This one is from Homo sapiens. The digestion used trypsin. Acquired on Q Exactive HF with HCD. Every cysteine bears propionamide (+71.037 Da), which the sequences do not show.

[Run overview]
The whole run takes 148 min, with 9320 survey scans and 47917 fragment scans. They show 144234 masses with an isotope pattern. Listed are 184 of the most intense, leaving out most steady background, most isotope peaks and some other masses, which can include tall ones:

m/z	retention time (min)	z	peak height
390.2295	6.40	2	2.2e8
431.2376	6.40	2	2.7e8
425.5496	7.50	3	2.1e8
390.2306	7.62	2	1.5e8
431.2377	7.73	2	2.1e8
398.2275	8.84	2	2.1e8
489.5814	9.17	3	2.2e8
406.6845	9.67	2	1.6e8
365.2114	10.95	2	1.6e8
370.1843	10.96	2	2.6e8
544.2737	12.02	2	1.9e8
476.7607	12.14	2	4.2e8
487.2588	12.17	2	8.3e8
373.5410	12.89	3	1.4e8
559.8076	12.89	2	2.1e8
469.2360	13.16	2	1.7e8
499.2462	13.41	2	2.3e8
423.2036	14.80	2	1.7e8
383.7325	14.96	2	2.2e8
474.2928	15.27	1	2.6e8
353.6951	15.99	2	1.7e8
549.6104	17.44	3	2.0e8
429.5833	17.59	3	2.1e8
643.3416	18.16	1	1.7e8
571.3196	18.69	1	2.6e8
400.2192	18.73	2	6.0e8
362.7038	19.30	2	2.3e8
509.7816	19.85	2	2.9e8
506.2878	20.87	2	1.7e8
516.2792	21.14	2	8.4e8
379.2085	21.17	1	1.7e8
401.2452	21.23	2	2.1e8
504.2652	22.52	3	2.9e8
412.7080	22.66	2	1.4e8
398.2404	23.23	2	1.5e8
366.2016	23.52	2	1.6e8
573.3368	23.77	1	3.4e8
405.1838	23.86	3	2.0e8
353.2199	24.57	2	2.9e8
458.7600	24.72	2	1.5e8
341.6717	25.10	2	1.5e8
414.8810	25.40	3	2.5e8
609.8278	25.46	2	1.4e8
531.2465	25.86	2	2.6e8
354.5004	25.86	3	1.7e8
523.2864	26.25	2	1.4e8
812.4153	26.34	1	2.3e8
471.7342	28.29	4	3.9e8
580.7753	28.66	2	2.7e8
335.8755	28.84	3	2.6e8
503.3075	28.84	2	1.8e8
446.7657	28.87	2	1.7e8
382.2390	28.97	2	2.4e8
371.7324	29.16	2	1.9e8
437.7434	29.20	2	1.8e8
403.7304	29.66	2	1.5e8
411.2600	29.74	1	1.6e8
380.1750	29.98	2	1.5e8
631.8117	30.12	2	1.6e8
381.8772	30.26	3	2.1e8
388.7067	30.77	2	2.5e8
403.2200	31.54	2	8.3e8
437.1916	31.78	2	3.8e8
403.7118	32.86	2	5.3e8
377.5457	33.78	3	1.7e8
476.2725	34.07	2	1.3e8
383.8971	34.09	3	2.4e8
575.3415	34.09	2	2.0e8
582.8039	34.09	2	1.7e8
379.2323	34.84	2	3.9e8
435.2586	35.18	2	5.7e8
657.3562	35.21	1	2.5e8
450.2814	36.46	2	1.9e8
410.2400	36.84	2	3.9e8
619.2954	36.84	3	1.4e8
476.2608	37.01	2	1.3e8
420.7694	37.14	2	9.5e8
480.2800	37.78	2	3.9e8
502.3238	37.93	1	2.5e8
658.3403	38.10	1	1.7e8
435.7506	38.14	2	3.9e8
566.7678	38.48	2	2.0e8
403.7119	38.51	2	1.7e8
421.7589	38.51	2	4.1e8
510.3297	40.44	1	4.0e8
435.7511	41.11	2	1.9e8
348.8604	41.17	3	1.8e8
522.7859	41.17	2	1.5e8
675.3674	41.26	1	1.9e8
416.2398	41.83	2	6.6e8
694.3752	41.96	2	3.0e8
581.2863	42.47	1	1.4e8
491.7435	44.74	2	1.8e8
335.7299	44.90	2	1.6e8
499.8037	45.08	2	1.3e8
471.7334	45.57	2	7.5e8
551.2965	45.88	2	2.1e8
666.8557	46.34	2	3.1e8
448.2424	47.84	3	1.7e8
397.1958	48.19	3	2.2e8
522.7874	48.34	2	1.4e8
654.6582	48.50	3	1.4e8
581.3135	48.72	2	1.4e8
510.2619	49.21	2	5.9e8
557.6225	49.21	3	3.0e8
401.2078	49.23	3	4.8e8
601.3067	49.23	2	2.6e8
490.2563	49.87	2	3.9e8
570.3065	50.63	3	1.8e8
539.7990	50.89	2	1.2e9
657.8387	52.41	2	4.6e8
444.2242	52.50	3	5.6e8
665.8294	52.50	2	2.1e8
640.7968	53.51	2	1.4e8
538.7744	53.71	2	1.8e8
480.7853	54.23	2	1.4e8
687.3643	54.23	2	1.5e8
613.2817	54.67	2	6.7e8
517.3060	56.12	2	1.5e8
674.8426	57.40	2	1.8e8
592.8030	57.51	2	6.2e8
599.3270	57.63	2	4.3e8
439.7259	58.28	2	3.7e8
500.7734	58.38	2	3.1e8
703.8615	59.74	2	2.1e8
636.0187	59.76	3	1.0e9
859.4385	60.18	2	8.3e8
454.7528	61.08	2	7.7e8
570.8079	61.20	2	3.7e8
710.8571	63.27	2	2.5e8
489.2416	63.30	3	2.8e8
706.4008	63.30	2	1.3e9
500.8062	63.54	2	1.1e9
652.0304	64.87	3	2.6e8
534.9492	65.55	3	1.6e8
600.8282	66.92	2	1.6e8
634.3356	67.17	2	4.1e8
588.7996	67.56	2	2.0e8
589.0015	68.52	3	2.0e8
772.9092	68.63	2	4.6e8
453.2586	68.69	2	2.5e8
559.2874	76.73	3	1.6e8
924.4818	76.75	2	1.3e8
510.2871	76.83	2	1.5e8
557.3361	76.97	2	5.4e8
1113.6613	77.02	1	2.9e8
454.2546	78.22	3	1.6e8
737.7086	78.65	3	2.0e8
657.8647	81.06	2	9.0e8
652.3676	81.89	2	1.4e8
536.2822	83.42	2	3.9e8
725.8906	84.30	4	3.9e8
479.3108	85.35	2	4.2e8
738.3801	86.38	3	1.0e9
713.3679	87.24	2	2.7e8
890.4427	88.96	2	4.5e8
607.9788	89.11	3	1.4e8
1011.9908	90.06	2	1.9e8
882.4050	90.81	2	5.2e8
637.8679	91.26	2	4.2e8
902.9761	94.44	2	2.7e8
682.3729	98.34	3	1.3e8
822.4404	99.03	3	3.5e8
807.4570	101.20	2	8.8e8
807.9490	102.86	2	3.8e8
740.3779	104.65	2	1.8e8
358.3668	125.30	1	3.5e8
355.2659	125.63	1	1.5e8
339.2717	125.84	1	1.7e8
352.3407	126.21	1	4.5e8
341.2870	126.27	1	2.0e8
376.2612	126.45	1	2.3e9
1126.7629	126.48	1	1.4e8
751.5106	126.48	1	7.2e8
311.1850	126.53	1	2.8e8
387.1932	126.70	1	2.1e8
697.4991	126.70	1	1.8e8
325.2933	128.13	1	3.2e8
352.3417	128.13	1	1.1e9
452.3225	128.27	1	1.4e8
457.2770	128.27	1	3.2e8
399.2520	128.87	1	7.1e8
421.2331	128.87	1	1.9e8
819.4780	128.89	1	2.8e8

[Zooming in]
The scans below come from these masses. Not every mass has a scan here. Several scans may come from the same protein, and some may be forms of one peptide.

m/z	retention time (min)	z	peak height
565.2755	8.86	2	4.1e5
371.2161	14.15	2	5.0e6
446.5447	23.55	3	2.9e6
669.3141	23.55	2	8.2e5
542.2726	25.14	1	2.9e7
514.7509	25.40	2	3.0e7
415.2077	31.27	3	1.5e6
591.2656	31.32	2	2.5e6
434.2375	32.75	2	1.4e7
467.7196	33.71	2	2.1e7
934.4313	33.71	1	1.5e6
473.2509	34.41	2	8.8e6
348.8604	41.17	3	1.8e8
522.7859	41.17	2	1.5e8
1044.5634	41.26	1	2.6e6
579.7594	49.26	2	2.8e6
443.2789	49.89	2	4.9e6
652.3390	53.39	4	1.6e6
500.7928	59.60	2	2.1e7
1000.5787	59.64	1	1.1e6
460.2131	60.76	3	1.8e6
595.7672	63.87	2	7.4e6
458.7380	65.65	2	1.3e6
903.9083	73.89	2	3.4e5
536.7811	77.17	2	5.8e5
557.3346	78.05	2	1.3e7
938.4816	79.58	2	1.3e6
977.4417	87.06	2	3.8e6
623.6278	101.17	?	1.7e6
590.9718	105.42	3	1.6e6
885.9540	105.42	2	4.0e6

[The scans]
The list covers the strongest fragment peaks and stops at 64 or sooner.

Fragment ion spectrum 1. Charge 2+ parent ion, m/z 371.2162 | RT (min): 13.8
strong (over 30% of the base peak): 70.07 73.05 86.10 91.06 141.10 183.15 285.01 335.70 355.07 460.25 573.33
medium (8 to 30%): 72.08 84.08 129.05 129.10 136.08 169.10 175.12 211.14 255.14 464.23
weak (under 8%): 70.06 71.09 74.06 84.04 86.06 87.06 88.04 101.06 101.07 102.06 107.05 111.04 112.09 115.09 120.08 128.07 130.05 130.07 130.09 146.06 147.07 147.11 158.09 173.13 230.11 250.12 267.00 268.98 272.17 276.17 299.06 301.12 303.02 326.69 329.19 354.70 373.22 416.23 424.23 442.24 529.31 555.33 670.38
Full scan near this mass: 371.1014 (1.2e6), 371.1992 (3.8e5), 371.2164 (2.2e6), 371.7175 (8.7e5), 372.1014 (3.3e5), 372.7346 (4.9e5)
Candidates, best first: {"APLSTPR": "confident, 99%"}
Assigned peaks: {"y1": 175.12, "y2": 272.17, "y3": 373.22, "y4": 460.25, "y5": 573.33, "y6": 670.38, "y6++": 335.70, "b2": 169.10, "y1-NH3": 158.09, "y2-NH3": 255.14, "y4-H2O": 442.24, "y5-H2O": 555.33, "y6-H2O++": 326.69, "a2": 141.10, "int. PL-CO": 183.15, "int. PL": 211.14, "P immonium": 70.07, "T immonium": 74.06, "L/I immonium": 86.10, "R-NH3 immonium": 112.09}

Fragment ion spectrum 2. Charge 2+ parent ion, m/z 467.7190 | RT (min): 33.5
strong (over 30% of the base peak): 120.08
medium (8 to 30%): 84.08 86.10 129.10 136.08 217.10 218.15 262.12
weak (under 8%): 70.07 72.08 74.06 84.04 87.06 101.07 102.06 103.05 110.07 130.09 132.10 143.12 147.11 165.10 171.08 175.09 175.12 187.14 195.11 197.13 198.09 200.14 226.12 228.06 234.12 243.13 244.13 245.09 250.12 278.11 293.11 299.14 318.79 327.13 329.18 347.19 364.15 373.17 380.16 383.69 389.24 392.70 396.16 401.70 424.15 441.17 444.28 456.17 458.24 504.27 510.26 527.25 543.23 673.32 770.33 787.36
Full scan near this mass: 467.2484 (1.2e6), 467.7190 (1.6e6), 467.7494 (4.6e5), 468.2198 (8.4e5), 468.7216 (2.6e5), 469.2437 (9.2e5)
Candidates, best first: {"FNYYEAK": "confident, 99%"}
Assigned peaks: {"y1": 147.11, "y2": 218.15, "y3": 347.19, "y4": 510.26, "y5": 673.32, "y6": 787.36, "b2": 262.12, "y1-H2O": 129.10, "y1-NH3": 130.09, "y2-H2O": 200.14, "y3-H2O": 329.18, "y6-NH3": 770.33, "b2-NH3": 245.09, "a2": 234.12, "int. NY-CO": 250.12, "int. NY": 278.11, "int. YE": 293.11, "int. YY-CO": 299.14, "int. YY": 327.13, "int. YEA": 364.15, "int. NYY": 441.17, "int. YYE": 456.17, "E-H2O immonium": 84.04, "K-NH3 immonium": 84.08, "N immonium": 87.06, "E immonium": 102.06, "F immonium": 120.08, "Y immonium": 136.08}

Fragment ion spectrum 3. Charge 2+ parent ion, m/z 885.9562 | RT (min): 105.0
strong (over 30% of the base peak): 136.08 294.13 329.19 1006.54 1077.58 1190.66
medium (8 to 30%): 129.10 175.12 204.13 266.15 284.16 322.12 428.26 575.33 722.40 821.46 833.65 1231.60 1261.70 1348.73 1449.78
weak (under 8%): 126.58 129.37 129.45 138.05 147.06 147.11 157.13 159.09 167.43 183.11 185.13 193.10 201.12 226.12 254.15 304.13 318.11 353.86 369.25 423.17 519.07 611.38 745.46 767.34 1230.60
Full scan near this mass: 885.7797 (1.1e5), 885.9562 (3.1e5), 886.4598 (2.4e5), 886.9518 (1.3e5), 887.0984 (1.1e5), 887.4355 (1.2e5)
Candidates, best first: {"CFTSALAGQVFFVPGR": "confident, 99%"}
Assigned peaks: {"y1": 175.12, "y3": 329.19, "y4": 428.26, "y5": 575.33, "y6": 722.40, "y7": 821.46, "y9": 1006.54, "y10": 1077.58, "y11": 1190.66, "y12": 1261.70, "y13": 1348.73, "y14": 1449.78, "b2": 322.12, "b3": 423.17, "a1": 147.06, "a2": 294.13, "int. AL-CO": 157.13, "int. AL": 185.13, "int. VPG": 254.15}

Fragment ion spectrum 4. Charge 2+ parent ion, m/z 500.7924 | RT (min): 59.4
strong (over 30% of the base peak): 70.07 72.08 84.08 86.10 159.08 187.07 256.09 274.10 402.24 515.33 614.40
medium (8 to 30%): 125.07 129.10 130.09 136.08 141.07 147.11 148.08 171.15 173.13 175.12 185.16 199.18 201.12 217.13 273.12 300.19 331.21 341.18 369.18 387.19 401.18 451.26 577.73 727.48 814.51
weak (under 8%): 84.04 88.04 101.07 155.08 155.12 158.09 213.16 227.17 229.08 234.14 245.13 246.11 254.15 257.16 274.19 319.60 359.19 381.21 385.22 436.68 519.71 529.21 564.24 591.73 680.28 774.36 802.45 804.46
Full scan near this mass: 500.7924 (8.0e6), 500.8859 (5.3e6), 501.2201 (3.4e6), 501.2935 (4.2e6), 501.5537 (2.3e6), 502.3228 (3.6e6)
Candidates, best first: {"DASLVIAGVR": "confident, 99%"}
Assigned peaks: {"y1": 175.12, "y2": 274.19, "y3": 331.21, "y4": 402.24, "y5": 515.33, "y6": 614.40, "y7": 727.48, "y8": 814.51, "b2": 187.07, "b3": 274.10, "b4": 387.19, "y1-NH3": 158.09, "y2-NH3": 257.16, "y4-NH3": 385.22, "b3-H2O": 256.09, "b4-H2O": 369.18, "a1": 88.04, "a2": 159.08, "a3": 246.11, "a4": 359.19, "int. SL-CO": 173.13, "int. LV-CO": 185.16, "int. SL": 201.12, "int. LV": 213.16, "int. SLV": 300.19, "V immonium": 72.08, "L/I immonium": 86.10}

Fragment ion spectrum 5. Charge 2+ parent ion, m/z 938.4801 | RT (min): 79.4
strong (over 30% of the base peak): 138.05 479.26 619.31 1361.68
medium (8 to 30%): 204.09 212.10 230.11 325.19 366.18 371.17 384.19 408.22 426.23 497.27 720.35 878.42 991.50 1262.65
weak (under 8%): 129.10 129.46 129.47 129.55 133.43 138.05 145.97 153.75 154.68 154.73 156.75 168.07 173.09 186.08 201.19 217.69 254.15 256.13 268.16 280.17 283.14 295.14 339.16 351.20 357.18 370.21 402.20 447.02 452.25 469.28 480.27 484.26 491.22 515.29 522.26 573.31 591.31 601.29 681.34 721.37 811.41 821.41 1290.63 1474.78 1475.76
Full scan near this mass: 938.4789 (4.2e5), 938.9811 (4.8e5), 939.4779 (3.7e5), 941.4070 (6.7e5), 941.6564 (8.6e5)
Candidates, best first: {"GATATLPCVLGTTPPS(+27.99)YK": "fairly confident, 85%", "none of these": "doubtful, 15%"}
Assigned peaks: {"y4": 522.26, "y5": 619.31, "y6": 720.35, "y7": 821.41, "y8": 878.42, "y9": 991.50, "y12": 1361.68, "y12++": 681.34, "y13": 1474.78, "b3": 230.11, "b5": 402.20, "b6": 515.29, "y1-H2O": 129.10, "y5-H2O": 601.29, "b3-H2O": 212.10, "b4-H2O": 283.14, "b5-H2O": 384.19, "b6-H2O": 497.27, "int. AT": 173.09, "int. PCV": 371.17, "int. LPCV": 484.26}

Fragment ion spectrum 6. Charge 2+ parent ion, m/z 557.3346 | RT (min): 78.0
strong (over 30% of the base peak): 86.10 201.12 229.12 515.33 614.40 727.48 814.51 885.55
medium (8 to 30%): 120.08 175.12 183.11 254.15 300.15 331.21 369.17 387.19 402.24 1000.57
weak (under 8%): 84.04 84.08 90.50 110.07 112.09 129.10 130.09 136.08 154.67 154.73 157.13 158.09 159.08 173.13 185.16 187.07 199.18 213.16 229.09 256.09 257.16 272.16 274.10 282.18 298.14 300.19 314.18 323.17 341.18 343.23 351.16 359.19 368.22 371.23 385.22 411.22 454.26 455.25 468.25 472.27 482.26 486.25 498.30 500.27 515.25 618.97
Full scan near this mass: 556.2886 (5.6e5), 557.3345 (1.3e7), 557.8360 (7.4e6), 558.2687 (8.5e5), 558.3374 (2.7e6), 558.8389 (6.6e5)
Against scan 4, this peptide measures about 113.08 Da heavier. The peaks in common include scan 4's y1, y3, y4, y5, y6, y7 and y8. Moved by the same mass: scan 4's b2 to 300.15 (b3 here), b3 to 387.19 (b4 here), b4 to 500.27 (b5 here).
Candidates, best first: {"LDASLVIAGVR": "confident, 99%"}
Assigned peaks: {"y1": 175.12, "y3": 331.21, "y4": 402.24, "y5": 515.33, "y6": 614.40, "y7": 727.48, "y8": 814.51, "y9": 885.55, "y10": 1000.57, "b2": 229.12, "b3": 300.15, "b4": 387.19, "b5": 500.27, "y1-NH3": 158.09, "y2-NH3": 257.16, "y3-NH3": 314.18, "y4-NH3": 385.22, "y5-NH3": 498.30, "b4-H2O": 369.17, "b5-H2O": 482.26, "a2": 201.12, "a3": 272.16, "a4": 359.19, "a5": 472.27, "int. AS": 159.08, "int. LV-CO": 185.16, "int. DA": 187.07, "int. LV": 213.16, "int. DAS-H2O": 256.09, "int. DAS": 274.10, "int. SLV-H2O": 282.18, "int. SLV": 300.19, "int. ASLV": 371.23, "L/I immonium": 86.10, "R-NH3 immonium": 112.09}

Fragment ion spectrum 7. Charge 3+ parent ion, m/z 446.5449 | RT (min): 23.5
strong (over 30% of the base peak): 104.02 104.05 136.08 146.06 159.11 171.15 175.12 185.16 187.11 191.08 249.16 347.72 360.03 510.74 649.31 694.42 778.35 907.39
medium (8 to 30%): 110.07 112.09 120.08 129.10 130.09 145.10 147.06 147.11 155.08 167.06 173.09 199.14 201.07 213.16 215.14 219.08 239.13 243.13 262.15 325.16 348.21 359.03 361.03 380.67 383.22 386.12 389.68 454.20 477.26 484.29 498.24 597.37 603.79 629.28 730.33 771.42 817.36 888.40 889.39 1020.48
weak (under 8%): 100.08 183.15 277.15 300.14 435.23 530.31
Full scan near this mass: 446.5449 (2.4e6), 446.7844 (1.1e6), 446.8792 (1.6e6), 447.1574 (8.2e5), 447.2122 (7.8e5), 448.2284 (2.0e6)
Candidates, best first: {"MSVIEEGDCKR": "confident, 99%"}
Assigned peaks: {"y1": 175.12, "y3": 477.26, "y3++": 239.13, "y5": 649.31, "y5++": 325.16, "y6": 778.35, "y6++": 389.68, "y7": 907.39, "y7++": 454.20, "y8": 1020.48, "y8++": 510.74, "y10++": 603.79, "b2": 219.08, "y6-H2O++": 380.67, "y7-H2O": 889.39, "b2-H2O": 201.07, "b3-H2O": 300.14, "a2": 191.08, "M immonium": 104.05, "R-NH3 immonium": 112.09}
Likely also present: YLATASTMDHAR (3+, m/z 446.22): b2 277.15, y3 383.22, y4 498.24, y5 629.28, y6 730.33, y7 817.36, y8 888.40

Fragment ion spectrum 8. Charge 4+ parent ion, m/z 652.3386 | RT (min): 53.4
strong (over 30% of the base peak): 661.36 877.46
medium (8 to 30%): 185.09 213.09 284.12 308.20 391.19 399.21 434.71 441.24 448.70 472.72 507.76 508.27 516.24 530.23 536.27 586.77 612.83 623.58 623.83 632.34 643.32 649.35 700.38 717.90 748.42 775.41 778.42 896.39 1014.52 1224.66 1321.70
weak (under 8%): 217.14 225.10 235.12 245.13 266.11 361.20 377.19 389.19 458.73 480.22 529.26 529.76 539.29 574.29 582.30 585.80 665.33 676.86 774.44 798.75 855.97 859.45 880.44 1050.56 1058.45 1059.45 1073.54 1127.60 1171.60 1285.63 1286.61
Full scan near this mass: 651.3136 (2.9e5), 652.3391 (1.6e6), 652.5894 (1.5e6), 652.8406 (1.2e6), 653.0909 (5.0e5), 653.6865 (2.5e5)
Candidates, best first: {"DPASHPGPHYLLPPIHEVIHSHR": "confident, 99%"}
Assigned peaks: {"y3": 399.21, "y4": 536.27, "y5": 649.35, "y6": 748.42, "y7": 877.46, "y8": 1014.52, "y8++": 507.76, "y9": 1127.60, "y10": 1224.66, "y10++": 612.83, "y11": 1321.70, "y11++": 661.36, "y11+++": 441.24, "y12++": 717.90, "y13++": 774.44, "y14++": 855.97, "y18+++": 700.38, "y21+++": 798.75, "y22++++": 623.58, "b2": 213.09, "b3": 284.12, "b9": 896.39, "b9++": 448.70, "b10": 1059.45, "b10++": 530.23, "b11++": 586.77, "b12": 1285.63, "b12++": 643.32, "y7-H2O": 859.45, "b3-H2O": 266.11, "a2": 185.09, "int. SH": 225.10, "int. HP": 235.12, "int. LPP": 308.20, "int. HPGP": 389.19, "int. PPIHE": 574.29, "int. PGPHYL": 665.33, "y22++++ iso1": 623.83}

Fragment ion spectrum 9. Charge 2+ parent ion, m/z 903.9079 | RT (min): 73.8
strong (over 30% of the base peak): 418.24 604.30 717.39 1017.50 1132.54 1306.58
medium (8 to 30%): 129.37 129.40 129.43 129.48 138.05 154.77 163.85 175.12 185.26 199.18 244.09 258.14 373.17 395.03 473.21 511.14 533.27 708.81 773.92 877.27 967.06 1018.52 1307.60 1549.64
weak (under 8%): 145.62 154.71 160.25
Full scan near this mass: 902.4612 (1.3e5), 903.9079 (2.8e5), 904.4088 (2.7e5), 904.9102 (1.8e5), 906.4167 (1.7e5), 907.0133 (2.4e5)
Candidates, best first: {"SGLDQCDGGWLADGSVR": "confident, 99%"}
Assigned peaks: {"y1": 175.12, "y4": 418.24, "y5": 533.27, "y6": 604.30, "y7": 717.39, "y10": 1017.50, "y11": 1132.54, "y12": 1306.58, "b3": 258.14, "b4": 373.17, "y13-H2O++": 708.81, "int. DQ": 244.09}

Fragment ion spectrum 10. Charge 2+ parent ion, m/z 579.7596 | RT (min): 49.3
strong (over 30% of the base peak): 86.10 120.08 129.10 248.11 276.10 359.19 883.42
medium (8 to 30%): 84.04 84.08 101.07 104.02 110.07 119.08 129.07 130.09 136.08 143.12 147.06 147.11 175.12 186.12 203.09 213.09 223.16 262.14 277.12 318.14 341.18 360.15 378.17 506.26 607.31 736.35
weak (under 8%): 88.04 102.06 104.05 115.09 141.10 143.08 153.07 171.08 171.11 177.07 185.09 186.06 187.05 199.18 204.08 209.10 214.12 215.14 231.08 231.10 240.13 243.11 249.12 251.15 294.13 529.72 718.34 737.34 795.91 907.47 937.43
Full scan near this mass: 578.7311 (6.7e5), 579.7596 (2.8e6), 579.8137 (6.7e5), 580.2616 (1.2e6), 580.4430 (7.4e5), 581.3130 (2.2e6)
Candidates, best first: {"TCFETFPDK": "confident, 99%"}
Assigned peaks: {"y1": 147.11, "y2": 262.14, "y3": 359.19, "y4": 506.26, "y5": 607.31, "y6": 736.35, "y7": 883.42, "b2": 276.10, "y1-H2O": 129.10, "y1-NH3": 130.09, "y3-H2O": 341.18, "y6-H2O": 718.34, "a2": 248.11, "int. PD-CO": 185.09, "int. PD": 213.09, "int. ET": 231.10, "int. TF": 249.12, "int. FE": 277.12, "int. FPD": 360.15, "int. FET": 378.17, "E-H2O immonium": 84.04, "K-NH3 immonium": 84.08, "D immonium": 88.04, "E immonium": 102.06, "F immonium": 120.08}

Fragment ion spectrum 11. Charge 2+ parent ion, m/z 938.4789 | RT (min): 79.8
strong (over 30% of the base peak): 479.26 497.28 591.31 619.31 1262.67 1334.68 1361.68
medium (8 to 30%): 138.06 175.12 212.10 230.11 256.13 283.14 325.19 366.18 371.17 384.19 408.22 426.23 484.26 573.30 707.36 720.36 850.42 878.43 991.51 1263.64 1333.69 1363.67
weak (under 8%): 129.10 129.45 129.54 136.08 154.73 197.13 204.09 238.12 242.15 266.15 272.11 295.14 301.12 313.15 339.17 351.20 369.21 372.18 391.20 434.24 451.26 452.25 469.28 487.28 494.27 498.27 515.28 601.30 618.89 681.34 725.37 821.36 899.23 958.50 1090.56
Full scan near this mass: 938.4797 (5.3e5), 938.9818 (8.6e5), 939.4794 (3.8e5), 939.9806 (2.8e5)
Candidates, best first: {"GATATLPCVLGTT(+27.99)PPSYK": "doubtful, 20%", "GATATLPCVLGTTPPS(+27.99)YK": "doubtful, 15%", "none of these": "leaning, 65%"}
Too few site-determining ions to place the modification firmly.
Assigned peaks for the first candidate: {"y4": 494.27, "y5": 591.31, "y6": 720.36, "y8": 878.43, "y9": 991.51, "y10": 1090.56, "y12": 1361.68, "y12++": 681.34, "b3": 230.11, "b6": 515.28, "y1-H2O": 129.10, "y5-H2O": 573.30, "b3-H2O": 212.10, "b4-H2O": 283.14, "b5-H2O": 384.19, "b6-H2O": 497.28, "a6": 487.28, "int. PCV": 371.17, "int. LPCV": 484.26, "Y immonium": 136.08}

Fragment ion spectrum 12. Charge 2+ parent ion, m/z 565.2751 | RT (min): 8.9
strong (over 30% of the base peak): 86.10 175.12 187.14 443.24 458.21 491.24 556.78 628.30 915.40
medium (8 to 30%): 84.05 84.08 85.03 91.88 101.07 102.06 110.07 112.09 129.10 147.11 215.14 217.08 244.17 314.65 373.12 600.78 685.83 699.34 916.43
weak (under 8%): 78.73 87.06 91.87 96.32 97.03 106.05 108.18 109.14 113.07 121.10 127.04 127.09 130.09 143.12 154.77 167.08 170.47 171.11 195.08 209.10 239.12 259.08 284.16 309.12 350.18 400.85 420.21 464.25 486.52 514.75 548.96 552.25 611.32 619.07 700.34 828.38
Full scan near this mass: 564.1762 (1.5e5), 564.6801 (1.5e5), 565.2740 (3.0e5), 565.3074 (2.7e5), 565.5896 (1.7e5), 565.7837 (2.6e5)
Candidates, best first: {"TLSEAHAACR": "confident, 99%"}
Assigned peaks: {"y1": 175.12, "y3": 420.21, "y4": 491.24, "y5": 628.30, "y5++": 314.65, "y6": 699.34, "y6++": 350.18, "y7": 828.38, "y8": 915.40, "y8++": 458.21, "y9++": 514.75, "b2": 215.14, "b3-H2O": 284.16, "a2": 187.14, "int. AH": 209.10, "int. SE": 217.08, "E-H2O immonium": 84.05, "L/I immonium": 86.10, "E immonium": 102.06, "H immonium": 110.07, "R-NH3 immonium": 112.09}

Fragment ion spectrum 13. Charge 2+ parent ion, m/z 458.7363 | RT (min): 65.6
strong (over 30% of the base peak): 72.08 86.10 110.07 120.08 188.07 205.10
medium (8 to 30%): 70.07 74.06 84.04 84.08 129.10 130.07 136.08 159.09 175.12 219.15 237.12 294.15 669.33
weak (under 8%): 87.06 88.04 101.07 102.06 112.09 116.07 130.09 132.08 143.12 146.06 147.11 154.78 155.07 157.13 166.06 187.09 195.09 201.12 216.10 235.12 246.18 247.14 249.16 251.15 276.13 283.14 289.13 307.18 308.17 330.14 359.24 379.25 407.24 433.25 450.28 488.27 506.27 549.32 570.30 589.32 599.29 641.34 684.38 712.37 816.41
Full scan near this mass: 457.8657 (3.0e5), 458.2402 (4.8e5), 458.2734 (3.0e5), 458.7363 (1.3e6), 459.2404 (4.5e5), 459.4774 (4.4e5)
Candidates, best first: {"VGHLYAAW": "leaning, 75%", "none of these": "doubtful, 25%"}
Assigned peaks: {"y1": 205.10, "y2": 276.13, "b3": 294.15, "b4": 407.24, "b5": 570.30, "b6": 641.34, "b7": 712.37, "y1-H2O": 187.09, "a2": 129.10, "a7": 684.38, "int. GH": 195.09, "int. HL": 251.15, "int. GHL": 308.17, "V immonium": 72.08, "L/I immonium": 86.10, "H immonium": 110.07, "Y immonium": 136.08, "W immonium": 159.09}

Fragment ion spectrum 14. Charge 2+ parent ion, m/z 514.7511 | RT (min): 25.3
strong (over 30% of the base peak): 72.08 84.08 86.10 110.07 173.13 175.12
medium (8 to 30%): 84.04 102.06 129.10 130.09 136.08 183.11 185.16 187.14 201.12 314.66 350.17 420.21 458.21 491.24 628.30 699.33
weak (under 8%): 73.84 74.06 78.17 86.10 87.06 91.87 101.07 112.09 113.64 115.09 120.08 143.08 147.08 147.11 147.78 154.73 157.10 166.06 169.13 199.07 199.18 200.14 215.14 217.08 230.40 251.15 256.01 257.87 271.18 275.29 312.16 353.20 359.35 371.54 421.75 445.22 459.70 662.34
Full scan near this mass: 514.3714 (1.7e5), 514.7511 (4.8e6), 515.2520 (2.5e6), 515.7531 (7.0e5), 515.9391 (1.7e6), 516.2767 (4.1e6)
Compared with scan 12, this peptide measures about 101.05 Da lighter. The peaks in common include that scan's y1, y3, y4, y5, y5++, y6, y6++ and y8++.
Candidates, best first: {"LSEAHAACR": "confident, 99%"}
Assigned peaks: {"y1": 175.12, "y3": 420.21, "y4": 491.24, "y5": 628.30, "y5++": 314.66, "y6": 699.33, "y6++": 350.17, "y8++": 458.21, "b2": 201.12, "b2-H2O": 183.11, "b3-H2O": 312.16, "a2": 173.13, "int. AA-CO": 115.09, "int. AA": 143.08, "int. SE-H2O": 199.07, "int. SE": 217.08, "E-H2O immonium": 84.04, "L/I immonium": 86.10, "E immonium": 102.06, "H immonium": 110.07, "R-NH3 immonium": 112.09}

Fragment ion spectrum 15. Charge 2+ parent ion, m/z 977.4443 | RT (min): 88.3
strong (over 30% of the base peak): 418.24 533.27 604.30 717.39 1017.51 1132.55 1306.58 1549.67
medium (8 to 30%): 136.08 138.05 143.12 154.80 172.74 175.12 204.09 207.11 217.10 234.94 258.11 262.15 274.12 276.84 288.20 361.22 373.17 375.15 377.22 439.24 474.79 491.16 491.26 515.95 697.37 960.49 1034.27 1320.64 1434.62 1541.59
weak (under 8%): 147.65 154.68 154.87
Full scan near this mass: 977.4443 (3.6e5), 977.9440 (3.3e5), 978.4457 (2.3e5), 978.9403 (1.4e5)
Relative to scan 9, the neutral mass is about 147.07 Da heavier. The peaks in common include that scan's y1, y4, y5, y6, y7, y10, y11 and y12.
Candidates, best first: {"FSGLDQCDGGWLADGSVR": "confident, 99%"}
Assigned peaks: {"y1": 175.12, "y3": 361.22, "y4": 418.24, "y5": 533.27, "y6": 604.30, "y7": 717.39, "y9": 960.49, "y10": 1017.51, "y11": 1132.55, "y12": 1306.58, "y14": 1549.67, "b2-H2O": 217.10, "b3-H2O": 274.12, "a2": 207.11, "int. SGLD": 373.17}

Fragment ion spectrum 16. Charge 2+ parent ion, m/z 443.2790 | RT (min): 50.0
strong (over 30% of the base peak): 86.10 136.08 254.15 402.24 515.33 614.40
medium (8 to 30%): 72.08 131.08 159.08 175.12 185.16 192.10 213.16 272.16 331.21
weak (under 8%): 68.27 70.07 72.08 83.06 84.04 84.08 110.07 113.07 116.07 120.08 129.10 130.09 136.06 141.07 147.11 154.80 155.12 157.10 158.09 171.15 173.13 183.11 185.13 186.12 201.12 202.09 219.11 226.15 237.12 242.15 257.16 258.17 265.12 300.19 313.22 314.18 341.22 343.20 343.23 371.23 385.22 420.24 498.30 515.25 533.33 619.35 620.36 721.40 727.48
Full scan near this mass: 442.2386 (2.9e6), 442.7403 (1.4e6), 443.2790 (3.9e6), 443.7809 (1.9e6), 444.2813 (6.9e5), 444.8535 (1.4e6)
Compared with scan 4, the neutral mass is about 115.03 Da lighter. The peaks in common include that scan's y1, y3, y4, y5, y6 and y7. Moved by the same mass: that scan's b3 to 159.08 (b2 here), b4 to 272.16 (b3 here).
Candidates, best first: {"ASLVIAGVR": "confident, 99%"}
Assigned peaks: {"y1": 175.12, "y3": 331.21, "y4": 402.24, "y5": 515.33, "y5++": 258.17, "y6": 614.40, "y7": 727.48, "b2": 159.08, "b3": 272.16, "b4": 371.23, "y1-NH3": 158.09, "y2-NH3": 257.16, "y3-NH3": 314.18, "y4-NH3": 385.22, "y5-NH3": 498.30, "b2-H2O": 141.07, "b3-H2O": 254.15, "a2": 131.08, "a4": 343.23, "int. GV-CO": 129.10, "int. GV": 157.10, "int. SL-CO": 173.13, "int. SL-H2O": 183.11, "int. IA": 185.13, "int. LV-CO": 185.16, "int. SL": 201.12, "int. LV": 213.16, "int. IAG": 242.15, "int. SLV": 300.19, "int. VIAG": 341.22, "V immonium": 72.08, "L/I immonium": 86.10}

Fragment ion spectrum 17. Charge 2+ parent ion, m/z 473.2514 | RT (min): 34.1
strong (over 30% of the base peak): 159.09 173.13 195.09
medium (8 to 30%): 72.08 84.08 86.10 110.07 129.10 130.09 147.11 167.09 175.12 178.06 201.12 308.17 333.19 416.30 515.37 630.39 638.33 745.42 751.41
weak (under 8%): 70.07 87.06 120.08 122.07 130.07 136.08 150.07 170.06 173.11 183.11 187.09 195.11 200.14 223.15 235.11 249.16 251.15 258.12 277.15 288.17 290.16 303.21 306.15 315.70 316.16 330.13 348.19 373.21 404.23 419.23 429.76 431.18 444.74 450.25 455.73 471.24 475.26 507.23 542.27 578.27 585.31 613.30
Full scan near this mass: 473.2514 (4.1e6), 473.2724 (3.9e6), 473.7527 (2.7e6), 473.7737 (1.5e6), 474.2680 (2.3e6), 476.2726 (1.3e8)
Candidates, best first: {"GHLYAAWK": "confident, 99%"}
Assigned peaks: {"y1": 147.11, "y2": 333.19, "y3": 404.23, "y4": 475.26, "y5": 638.33, "y6": 751.41, "y7++": 444.74, "b2": 195.09, "b3": 308.17, "b4": 471.24, "b5": 542.27, "b6": 613.30, "y1-H2O": 129.10, "y1-NH3": 130.09, "y2-NH3": 316.16, "b3-H2O": 290.16, "a2": 167.09, "a6": 585.31, "int. HL-CO": 223.15, "int. YA": 235.11, "int. LY-CO": 249.16, "int. HL": 251.15, "int. AW": 258.12, "int. LY": 277.15, "int. YAA": 306.15, "int. LYA": 348.19, "int. LYAA": 419.23, "K-NH3 immonium": 84.08, "L/I immonium": 86.10, "H immonium": 110.07, "Y immonium": 136.08, "W immonium": 159.09}

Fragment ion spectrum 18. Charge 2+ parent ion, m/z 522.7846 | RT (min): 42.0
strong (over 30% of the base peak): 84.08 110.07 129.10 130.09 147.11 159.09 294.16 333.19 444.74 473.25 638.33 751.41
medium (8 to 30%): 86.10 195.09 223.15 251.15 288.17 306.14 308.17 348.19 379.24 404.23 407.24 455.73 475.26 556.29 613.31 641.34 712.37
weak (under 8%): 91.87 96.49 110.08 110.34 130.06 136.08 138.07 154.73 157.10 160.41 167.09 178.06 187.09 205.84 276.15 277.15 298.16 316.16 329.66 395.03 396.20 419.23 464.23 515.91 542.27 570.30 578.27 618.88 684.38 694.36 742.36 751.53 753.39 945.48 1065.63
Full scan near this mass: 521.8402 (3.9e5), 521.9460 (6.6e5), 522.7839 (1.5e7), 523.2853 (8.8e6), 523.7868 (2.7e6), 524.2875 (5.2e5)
Relative to scan 17, the neutral mass is about 99.07 Da heavier. Shared peaks include scan 17's y1, y2, y3, y4, y5, y6 and y7++. Moved by the same mass: that scan's b2 to 294.16 (b3 here), b3 to 407.24 (b4 here), b4 to 570.30 (b5 here), b5 to 641.34 (b6 here), b6 to 712.37 (b7 here).
Candidates, best first: {"VGHLYAAWK": "confident, 99%"}
Assigned peaks: {"y1": 147.11, "y2": 333.19, "y3": 404.23, "y4": 475.26, "y5": 638.33, "y6": 751.41, "y7++": 444.74, "y8": 945.48, "y8++": 473.25, "b2": 157.10, "b3": 294.16, "b4": 407.24, "b5": 570.30, "b6": 641.34, "b7": 712.37, "y1-NH3": 130.09, "y2-NH3": 316.16, "b3-H2O": 276.15, "a2": 129.10, "a4": 379.24, "a7": 684.38, "int. GH-CO": 167.09, "int. GH": 195.09, "int. HL-CO": 223.15, "int. HL": 251.15, "int. LY": 277.15, "int. YAA": 306.14, "int. GHL": 308.17, "int. LYA": 348.19, "int. LYAA": 419.23, "K-NH3 immonium": 84.08, "L/I immonium": 86.10, "H immonium": 110.07, "Y immonium": 136.08, "W immonium": 159.09}

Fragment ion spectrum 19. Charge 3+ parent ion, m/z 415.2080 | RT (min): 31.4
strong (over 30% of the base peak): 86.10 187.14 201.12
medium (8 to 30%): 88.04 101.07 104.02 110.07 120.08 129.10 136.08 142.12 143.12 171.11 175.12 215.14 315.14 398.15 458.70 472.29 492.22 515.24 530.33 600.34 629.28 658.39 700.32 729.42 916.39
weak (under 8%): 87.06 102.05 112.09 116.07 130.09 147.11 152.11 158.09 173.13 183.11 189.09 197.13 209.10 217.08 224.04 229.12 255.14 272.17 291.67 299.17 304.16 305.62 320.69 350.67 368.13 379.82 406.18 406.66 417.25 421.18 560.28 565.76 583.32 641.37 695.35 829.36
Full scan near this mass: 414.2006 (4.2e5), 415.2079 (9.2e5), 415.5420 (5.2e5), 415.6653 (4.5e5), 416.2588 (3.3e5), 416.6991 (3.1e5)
Candidates, best first: unassigned

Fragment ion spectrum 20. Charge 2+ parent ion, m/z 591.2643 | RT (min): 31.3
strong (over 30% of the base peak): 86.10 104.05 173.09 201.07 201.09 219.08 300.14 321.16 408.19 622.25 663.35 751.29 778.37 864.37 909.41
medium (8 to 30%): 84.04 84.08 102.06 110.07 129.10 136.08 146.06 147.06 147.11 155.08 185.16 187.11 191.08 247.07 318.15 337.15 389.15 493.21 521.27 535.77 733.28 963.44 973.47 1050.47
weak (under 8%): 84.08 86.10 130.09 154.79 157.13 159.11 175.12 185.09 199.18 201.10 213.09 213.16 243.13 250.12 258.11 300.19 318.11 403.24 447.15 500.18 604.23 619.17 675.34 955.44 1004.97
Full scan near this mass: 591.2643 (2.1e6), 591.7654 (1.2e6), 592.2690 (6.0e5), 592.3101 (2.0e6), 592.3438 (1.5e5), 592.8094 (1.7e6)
Compared with scan 7, the neutral mass is about 156.10 Da lighter. Recurring here: that scan's b2. Shifted by that mass: that scan's y3 to 321.16 (y2 here), y5 to 493.21 (y4 here), y6 to 622.25 (y5 here), y7 to 751.29 (y6 here), y8 to 864.37 (y7 here).
Candidates, best first: {"MSVIEEGDCK": "confident, 99%"}
Assigned peaks: {"y1": 147.11, "y2": 321.16, "y4": 493.21, "y5": 622.25, "y6": 751.29, "y7": 864.37, "y8": 963.44, "y9": 1050.47, "b2": 219.08, "b3": 318.15, "y1-H2O": 129.10, "y1-NH3": 130.09, "y5-H2O": 604.23, "y6-H2O": 733.28, "b2-H2O": 201.07, "b3-H2O": 300.14, "a2": 191.08, "int. SV-CO": 159.11, "int. VI-CO": 185.16, "int. SV": 187.11, "int. VI": 213.16, "int. IE": 243.13, "int. SVI": 300.19, "E-H2O immonium": 84.04, "K-NH3 immonium": 84.08, "L/I immonium": 86.10, "E immonium": 102.06, "M immonium": 104.05}

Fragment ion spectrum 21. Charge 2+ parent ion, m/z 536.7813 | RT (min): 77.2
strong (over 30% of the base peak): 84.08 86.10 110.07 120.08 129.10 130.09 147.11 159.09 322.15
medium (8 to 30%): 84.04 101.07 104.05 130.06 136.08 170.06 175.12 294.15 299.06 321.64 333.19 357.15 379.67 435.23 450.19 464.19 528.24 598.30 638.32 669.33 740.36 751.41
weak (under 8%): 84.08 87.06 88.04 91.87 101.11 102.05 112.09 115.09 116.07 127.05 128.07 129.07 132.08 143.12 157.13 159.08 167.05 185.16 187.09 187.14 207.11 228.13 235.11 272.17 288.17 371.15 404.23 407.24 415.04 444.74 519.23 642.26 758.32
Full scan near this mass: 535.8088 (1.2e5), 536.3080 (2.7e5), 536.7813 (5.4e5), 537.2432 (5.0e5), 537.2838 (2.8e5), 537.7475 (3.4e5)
Compared with scan 18, the neutral mass is about 27.99 Da heavier. The peaks in common include scan 18's y1, y2, y3, y5, y6 and y7++. Shifted by that mass: that scan's b3 to 322.15, b4 to 435.23, b5 to 598.30, b6 to 669.33, b7 to 740.36.
Candidates, best first: {"(+27.99)-VGHLYAAWK": "fairly confident, 85%", "none of these": "doubtful, 15%"}
Assigned peaks: {"y1": 147.11, "y2": 333.19, "y3": 404.23, "y5": 638.32, "y6": 751.41, "y7++": 444.74, "b1": 128.07, "b3": 322.15, "b4": 435.23, "b5": 598.30, "b6": 669.33, "b7": 740.36, "y1-H2O": 129.10, "y1-NH3": 130.09, "a3": 294.15, "a4": 407.24, "int. YA-CO": 207.11, "int. YA": 235.11, "K-NH3 immonium": 84.08, "L/I immonium": 86.10, "K immonium": 101.11, "H immonium": 110.07, "Y immonium": 136.08, "W immonium": 159.09}

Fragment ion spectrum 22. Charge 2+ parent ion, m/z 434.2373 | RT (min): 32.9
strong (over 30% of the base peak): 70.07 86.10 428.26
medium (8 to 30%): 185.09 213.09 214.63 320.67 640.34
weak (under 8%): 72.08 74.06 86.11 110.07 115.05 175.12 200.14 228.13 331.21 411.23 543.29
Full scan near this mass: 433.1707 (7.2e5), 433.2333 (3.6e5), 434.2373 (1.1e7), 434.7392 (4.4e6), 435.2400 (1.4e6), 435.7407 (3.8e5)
Candidates, best first: {"GGLPDPGVR": "confident, 99%"}
Assigned peaks: {"y1": 175.12, "y3": 331.21, "y4": 428.26, "y4++": 214.63, "y5": 543.29, "y6": 640.34, "y6++": 320.67, "b2": 115.05, "b3": 228.13, "y4-NH3": 411.23, "a3": 200.14, "int. PD-CO": 185.09, "int. PD": 213.09, "P immonium": 70.07, "V immonium": 72.08, "L/I immonium": 86.10}

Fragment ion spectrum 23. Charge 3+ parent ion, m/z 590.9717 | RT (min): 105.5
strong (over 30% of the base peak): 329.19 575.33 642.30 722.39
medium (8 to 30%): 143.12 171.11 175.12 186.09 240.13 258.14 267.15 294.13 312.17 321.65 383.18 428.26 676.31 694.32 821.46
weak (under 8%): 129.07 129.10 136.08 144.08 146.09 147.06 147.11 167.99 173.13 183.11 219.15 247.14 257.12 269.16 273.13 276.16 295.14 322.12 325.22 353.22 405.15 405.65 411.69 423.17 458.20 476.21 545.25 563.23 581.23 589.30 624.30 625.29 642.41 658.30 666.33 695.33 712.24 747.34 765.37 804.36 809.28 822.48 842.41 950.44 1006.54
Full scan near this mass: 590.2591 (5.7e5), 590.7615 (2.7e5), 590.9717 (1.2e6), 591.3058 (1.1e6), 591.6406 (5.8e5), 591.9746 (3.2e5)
Same neutral mass as scan 3, at another charge and at about the same time. The peaks in common include that scan's b3, y1, y3, y4, y5, y6, y7 and y9.
Candidates, best first: {"CFTSALAGQVFFVPGR": "confident, 99%"}
Assigned peaks: {"y1": 175.12, "y3": 329.19, "y4": 428.26, "y5": 575.33, "y6": 722.39, "y7": 821.46, "y9": 1006.54, "b2": 322.12, "b3": 423.17, "b5": 581.23, "b6": 694.32, "b7": 765.37, "b9": 950.44, "y3-NH3": 312.17, "b5-H2O": 563.23, "b6-H2O": 676.31, "b7-H2O": 747.34, "b8-H2O": 804.36, "a1": 147.06, "a2": 294.13, "a6": 666.33, "int. AG": 129.07, "int. GQ": 186.09, "int. VF-CO": 219.15, "int. VF": 247.14, "int. AGQ": 257.12, "int. FF-CO": 267.15, "int. FF": 295.14}

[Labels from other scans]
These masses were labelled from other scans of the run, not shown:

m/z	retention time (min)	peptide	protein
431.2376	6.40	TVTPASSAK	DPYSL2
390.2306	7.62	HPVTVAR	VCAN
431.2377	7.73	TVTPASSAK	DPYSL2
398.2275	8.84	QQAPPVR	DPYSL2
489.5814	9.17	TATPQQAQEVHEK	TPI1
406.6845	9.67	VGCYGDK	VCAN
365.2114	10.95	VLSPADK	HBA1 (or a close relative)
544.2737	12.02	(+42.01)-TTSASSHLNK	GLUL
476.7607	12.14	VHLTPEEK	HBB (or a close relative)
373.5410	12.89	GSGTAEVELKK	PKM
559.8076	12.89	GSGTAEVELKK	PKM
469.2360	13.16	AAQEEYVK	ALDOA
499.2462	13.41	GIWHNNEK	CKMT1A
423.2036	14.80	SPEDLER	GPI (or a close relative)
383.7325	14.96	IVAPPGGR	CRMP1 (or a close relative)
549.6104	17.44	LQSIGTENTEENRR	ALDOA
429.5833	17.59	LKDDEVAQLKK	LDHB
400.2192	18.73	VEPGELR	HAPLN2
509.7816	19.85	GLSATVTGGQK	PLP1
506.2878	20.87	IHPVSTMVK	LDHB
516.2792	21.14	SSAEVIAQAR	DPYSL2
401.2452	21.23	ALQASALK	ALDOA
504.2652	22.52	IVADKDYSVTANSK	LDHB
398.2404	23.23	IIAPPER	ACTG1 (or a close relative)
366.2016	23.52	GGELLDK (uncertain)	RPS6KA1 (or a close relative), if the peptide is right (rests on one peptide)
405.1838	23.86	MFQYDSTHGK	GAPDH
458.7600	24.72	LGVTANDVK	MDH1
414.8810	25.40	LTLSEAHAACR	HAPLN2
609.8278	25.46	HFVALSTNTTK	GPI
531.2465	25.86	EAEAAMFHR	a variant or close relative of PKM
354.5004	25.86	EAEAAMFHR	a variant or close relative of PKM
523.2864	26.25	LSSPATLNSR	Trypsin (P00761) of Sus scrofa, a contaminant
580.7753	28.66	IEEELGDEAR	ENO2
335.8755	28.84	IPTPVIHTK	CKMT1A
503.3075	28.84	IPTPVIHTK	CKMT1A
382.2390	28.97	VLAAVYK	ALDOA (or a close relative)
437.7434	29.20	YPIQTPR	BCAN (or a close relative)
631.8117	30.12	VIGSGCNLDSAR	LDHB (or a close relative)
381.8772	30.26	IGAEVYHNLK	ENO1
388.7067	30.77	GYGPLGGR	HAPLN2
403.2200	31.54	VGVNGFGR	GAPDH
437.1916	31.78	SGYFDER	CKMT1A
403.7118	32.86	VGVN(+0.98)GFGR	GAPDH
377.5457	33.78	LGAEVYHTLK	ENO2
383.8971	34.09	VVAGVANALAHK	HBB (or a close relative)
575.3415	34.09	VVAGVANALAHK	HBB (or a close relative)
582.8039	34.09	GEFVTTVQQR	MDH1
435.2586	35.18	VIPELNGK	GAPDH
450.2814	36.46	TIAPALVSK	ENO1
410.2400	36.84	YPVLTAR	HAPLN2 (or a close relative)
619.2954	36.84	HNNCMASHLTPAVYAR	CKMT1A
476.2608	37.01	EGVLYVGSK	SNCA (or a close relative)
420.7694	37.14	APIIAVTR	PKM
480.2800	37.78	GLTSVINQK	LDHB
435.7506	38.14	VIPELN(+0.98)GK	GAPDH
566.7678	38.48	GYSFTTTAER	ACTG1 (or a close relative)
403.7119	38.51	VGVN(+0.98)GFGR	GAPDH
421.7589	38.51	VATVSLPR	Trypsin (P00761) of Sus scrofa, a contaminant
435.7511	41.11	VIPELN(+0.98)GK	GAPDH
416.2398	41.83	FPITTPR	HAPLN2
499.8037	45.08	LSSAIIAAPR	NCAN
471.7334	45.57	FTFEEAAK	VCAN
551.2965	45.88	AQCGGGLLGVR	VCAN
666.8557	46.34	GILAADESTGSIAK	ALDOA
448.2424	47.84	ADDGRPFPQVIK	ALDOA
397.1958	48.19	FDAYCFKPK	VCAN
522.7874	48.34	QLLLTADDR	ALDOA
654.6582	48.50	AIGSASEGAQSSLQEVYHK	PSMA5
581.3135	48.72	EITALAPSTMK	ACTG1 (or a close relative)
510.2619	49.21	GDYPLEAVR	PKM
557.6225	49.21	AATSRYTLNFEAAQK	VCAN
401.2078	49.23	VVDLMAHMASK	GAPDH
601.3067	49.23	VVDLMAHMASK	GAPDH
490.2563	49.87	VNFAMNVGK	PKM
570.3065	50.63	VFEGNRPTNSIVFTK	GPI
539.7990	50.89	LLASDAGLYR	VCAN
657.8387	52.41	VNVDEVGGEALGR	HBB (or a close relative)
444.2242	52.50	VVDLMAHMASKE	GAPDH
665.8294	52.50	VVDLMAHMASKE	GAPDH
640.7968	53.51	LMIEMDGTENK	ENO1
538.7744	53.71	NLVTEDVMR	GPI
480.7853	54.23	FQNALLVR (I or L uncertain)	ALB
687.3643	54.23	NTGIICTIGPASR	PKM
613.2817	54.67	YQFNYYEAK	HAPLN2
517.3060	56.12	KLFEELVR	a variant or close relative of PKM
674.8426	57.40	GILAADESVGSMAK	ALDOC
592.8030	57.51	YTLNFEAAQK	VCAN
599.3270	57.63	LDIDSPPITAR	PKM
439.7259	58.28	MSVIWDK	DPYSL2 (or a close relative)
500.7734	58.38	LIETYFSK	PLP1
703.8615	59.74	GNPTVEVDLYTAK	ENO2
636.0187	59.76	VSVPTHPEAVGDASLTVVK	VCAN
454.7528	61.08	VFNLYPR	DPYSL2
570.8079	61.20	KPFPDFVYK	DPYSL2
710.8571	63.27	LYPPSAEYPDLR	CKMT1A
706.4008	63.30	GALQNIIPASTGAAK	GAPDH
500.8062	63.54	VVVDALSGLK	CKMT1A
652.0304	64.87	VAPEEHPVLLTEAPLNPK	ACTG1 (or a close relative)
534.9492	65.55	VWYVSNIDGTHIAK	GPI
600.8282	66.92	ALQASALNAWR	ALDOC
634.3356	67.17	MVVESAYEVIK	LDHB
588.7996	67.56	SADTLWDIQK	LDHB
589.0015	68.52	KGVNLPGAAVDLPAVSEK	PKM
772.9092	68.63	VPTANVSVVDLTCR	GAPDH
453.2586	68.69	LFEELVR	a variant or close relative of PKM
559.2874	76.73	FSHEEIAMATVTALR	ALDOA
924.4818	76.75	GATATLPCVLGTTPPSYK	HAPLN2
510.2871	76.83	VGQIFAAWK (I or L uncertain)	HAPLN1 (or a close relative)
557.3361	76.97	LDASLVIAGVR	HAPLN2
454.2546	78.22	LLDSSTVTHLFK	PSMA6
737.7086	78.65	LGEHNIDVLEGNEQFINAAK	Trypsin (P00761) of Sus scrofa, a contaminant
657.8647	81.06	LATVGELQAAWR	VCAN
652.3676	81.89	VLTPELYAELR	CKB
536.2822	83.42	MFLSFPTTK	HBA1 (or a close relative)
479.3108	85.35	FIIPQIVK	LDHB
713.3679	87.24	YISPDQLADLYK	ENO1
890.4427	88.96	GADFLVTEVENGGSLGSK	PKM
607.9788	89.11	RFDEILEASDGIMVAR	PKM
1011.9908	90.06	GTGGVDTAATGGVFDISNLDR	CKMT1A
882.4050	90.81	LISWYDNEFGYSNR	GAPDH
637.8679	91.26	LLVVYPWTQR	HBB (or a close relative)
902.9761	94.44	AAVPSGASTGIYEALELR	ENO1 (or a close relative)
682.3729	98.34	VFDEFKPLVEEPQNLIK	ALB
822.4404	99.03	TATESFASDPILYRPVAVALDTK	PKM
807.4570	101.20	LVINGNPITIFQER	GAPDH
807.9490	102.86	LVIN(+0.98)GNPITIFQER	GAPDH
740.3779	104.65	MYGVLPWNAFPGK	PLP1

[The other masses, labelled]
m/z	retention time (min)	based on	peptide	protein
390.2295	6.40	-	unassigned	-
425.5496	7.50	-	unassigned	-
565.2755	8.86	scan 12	TLSEAHAACR	HAPLN2
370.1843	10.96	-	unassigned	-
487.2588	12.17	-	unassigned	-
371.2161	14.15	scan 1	APLSTPR	SIRT2
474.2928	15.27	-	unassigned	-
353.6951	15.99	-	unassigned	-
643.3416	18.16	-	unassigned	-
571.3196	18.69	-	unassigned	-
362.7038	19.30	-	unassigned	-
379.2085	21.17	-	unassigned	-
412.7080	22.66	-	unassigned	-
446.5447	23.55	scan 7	MSVIEEGDCKR	PYGB
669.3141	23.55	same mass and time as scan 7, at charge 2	MSVIEEGDCKR	PYGB
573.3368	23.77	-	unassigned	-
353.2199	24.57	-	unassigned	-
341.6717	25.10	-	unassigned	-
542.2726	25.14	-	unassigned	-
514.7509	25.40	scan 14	LSEAHAACR	HAPLN2
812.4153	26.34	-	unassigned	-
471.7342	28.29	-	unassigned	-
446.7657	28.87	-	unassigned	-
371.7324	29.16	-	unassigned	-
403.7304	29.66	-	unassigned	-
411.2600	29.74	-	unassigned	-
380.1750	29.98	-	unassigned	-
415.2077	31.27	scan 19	unassigned	-
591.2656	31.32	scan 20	MSVIEEGDCK	PYGB
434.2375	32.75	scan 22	GGLPDPGVR	HAPLN2
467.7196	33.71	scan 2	FNYYEAK	HAPLN2
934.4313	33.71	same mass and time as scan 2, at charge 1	FNYYEAK	HAPLN2
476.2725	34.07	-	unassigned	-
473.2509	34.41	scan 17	GHLYAAWK	HAPLN2
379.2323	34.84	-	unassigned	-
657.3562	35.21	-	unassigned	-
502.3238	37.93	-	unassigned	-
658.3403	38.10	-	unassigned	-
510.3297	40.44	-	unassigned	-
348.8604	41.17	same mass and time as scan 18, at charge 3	VGHLYAAWK	HAPLN2
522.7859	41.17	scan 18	VGHLYAAWK	HAPLN2
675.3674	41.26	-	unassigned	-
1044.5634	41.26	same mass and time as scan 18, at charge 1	VGHLYAAWK	HAPLN2
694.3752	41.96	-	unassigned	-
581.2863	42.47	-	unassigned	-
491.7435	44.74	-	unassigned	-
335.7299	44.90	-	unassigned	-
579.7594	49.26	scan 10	TCFETFPDK	PYGB
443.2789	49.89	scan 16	ASLVIAGVR	HAPLN2
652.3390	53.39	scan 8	DPASHPGPHYLLPPIHEVIHSHR	HAPLN2
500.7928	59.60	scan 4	DASLVIAGVR	HAPLN2
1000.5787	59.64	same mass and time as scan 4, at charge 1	DASLVIAGVR	HAPLN2
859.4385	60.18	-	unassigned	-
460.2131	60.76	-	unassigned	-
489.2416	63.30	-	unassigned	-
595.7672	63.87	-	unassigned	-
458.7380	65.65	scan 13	VGHLYAAW (uncertain)	HAPLN2, if the peptide is right
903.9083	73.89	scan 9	SGLDQCDGGWLADGSVR	HAPLN2
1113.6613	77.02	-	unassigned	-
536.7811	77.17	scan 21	(+27.99)-VGHLYAAWK	HAPLN2
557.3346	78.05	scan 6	LDASLVIAGVR	HAPLN2
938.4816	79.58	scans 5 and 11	GATATLPCVLGTTPPS(+27.99)YK	HAPLN2
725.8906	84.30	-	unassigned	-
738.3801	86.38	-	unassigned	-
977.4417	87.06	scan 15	FSGLDQCDGGWLADGSVR	HAPLN2
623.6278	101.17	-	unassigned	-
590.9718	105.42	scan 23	CFTSALAGQVFFVPGR	HAPLN2
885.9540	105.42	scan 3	CFTSALAGQVFFVPGR	HAPLN2
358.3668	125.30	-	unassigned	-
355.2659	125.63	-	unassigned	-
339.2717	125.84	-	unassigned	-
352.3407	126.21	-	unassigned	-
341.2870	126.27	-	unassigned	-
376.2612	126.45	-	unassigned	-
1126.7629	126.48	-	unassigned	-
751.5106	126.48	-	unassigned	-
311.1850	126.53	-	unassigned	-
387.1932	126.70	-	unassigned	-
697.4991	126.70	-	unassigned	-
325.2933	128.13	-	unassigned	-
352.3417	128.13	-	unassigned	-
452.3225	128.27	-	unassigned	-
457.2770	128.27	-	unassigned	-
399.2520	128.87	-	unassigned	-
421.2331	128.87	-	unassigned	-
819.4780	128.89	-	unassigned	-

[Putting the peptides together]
- Scans 2, 3, 4, 5, 6, 8, 9, 12, 14, 15, 16, 17, 18, 21, 22 and 23: 14 peptides of Hyaluronan and proteoglycan link protein 2 (HAPLN2, Q9GZV7). These scans cover residues 27-67, 109-119, 161-167, 240-255, 257-266, 275-301 and 312-320 of its 340 residues. Scans 11 and 13 may belong here too.
- Scans 7, 10 and 20: 3 peptides of Glycogen phosphorylase, brain form (PYGB, P11216). These scans cover residues 325-333 and 429-439 of its 843 residues.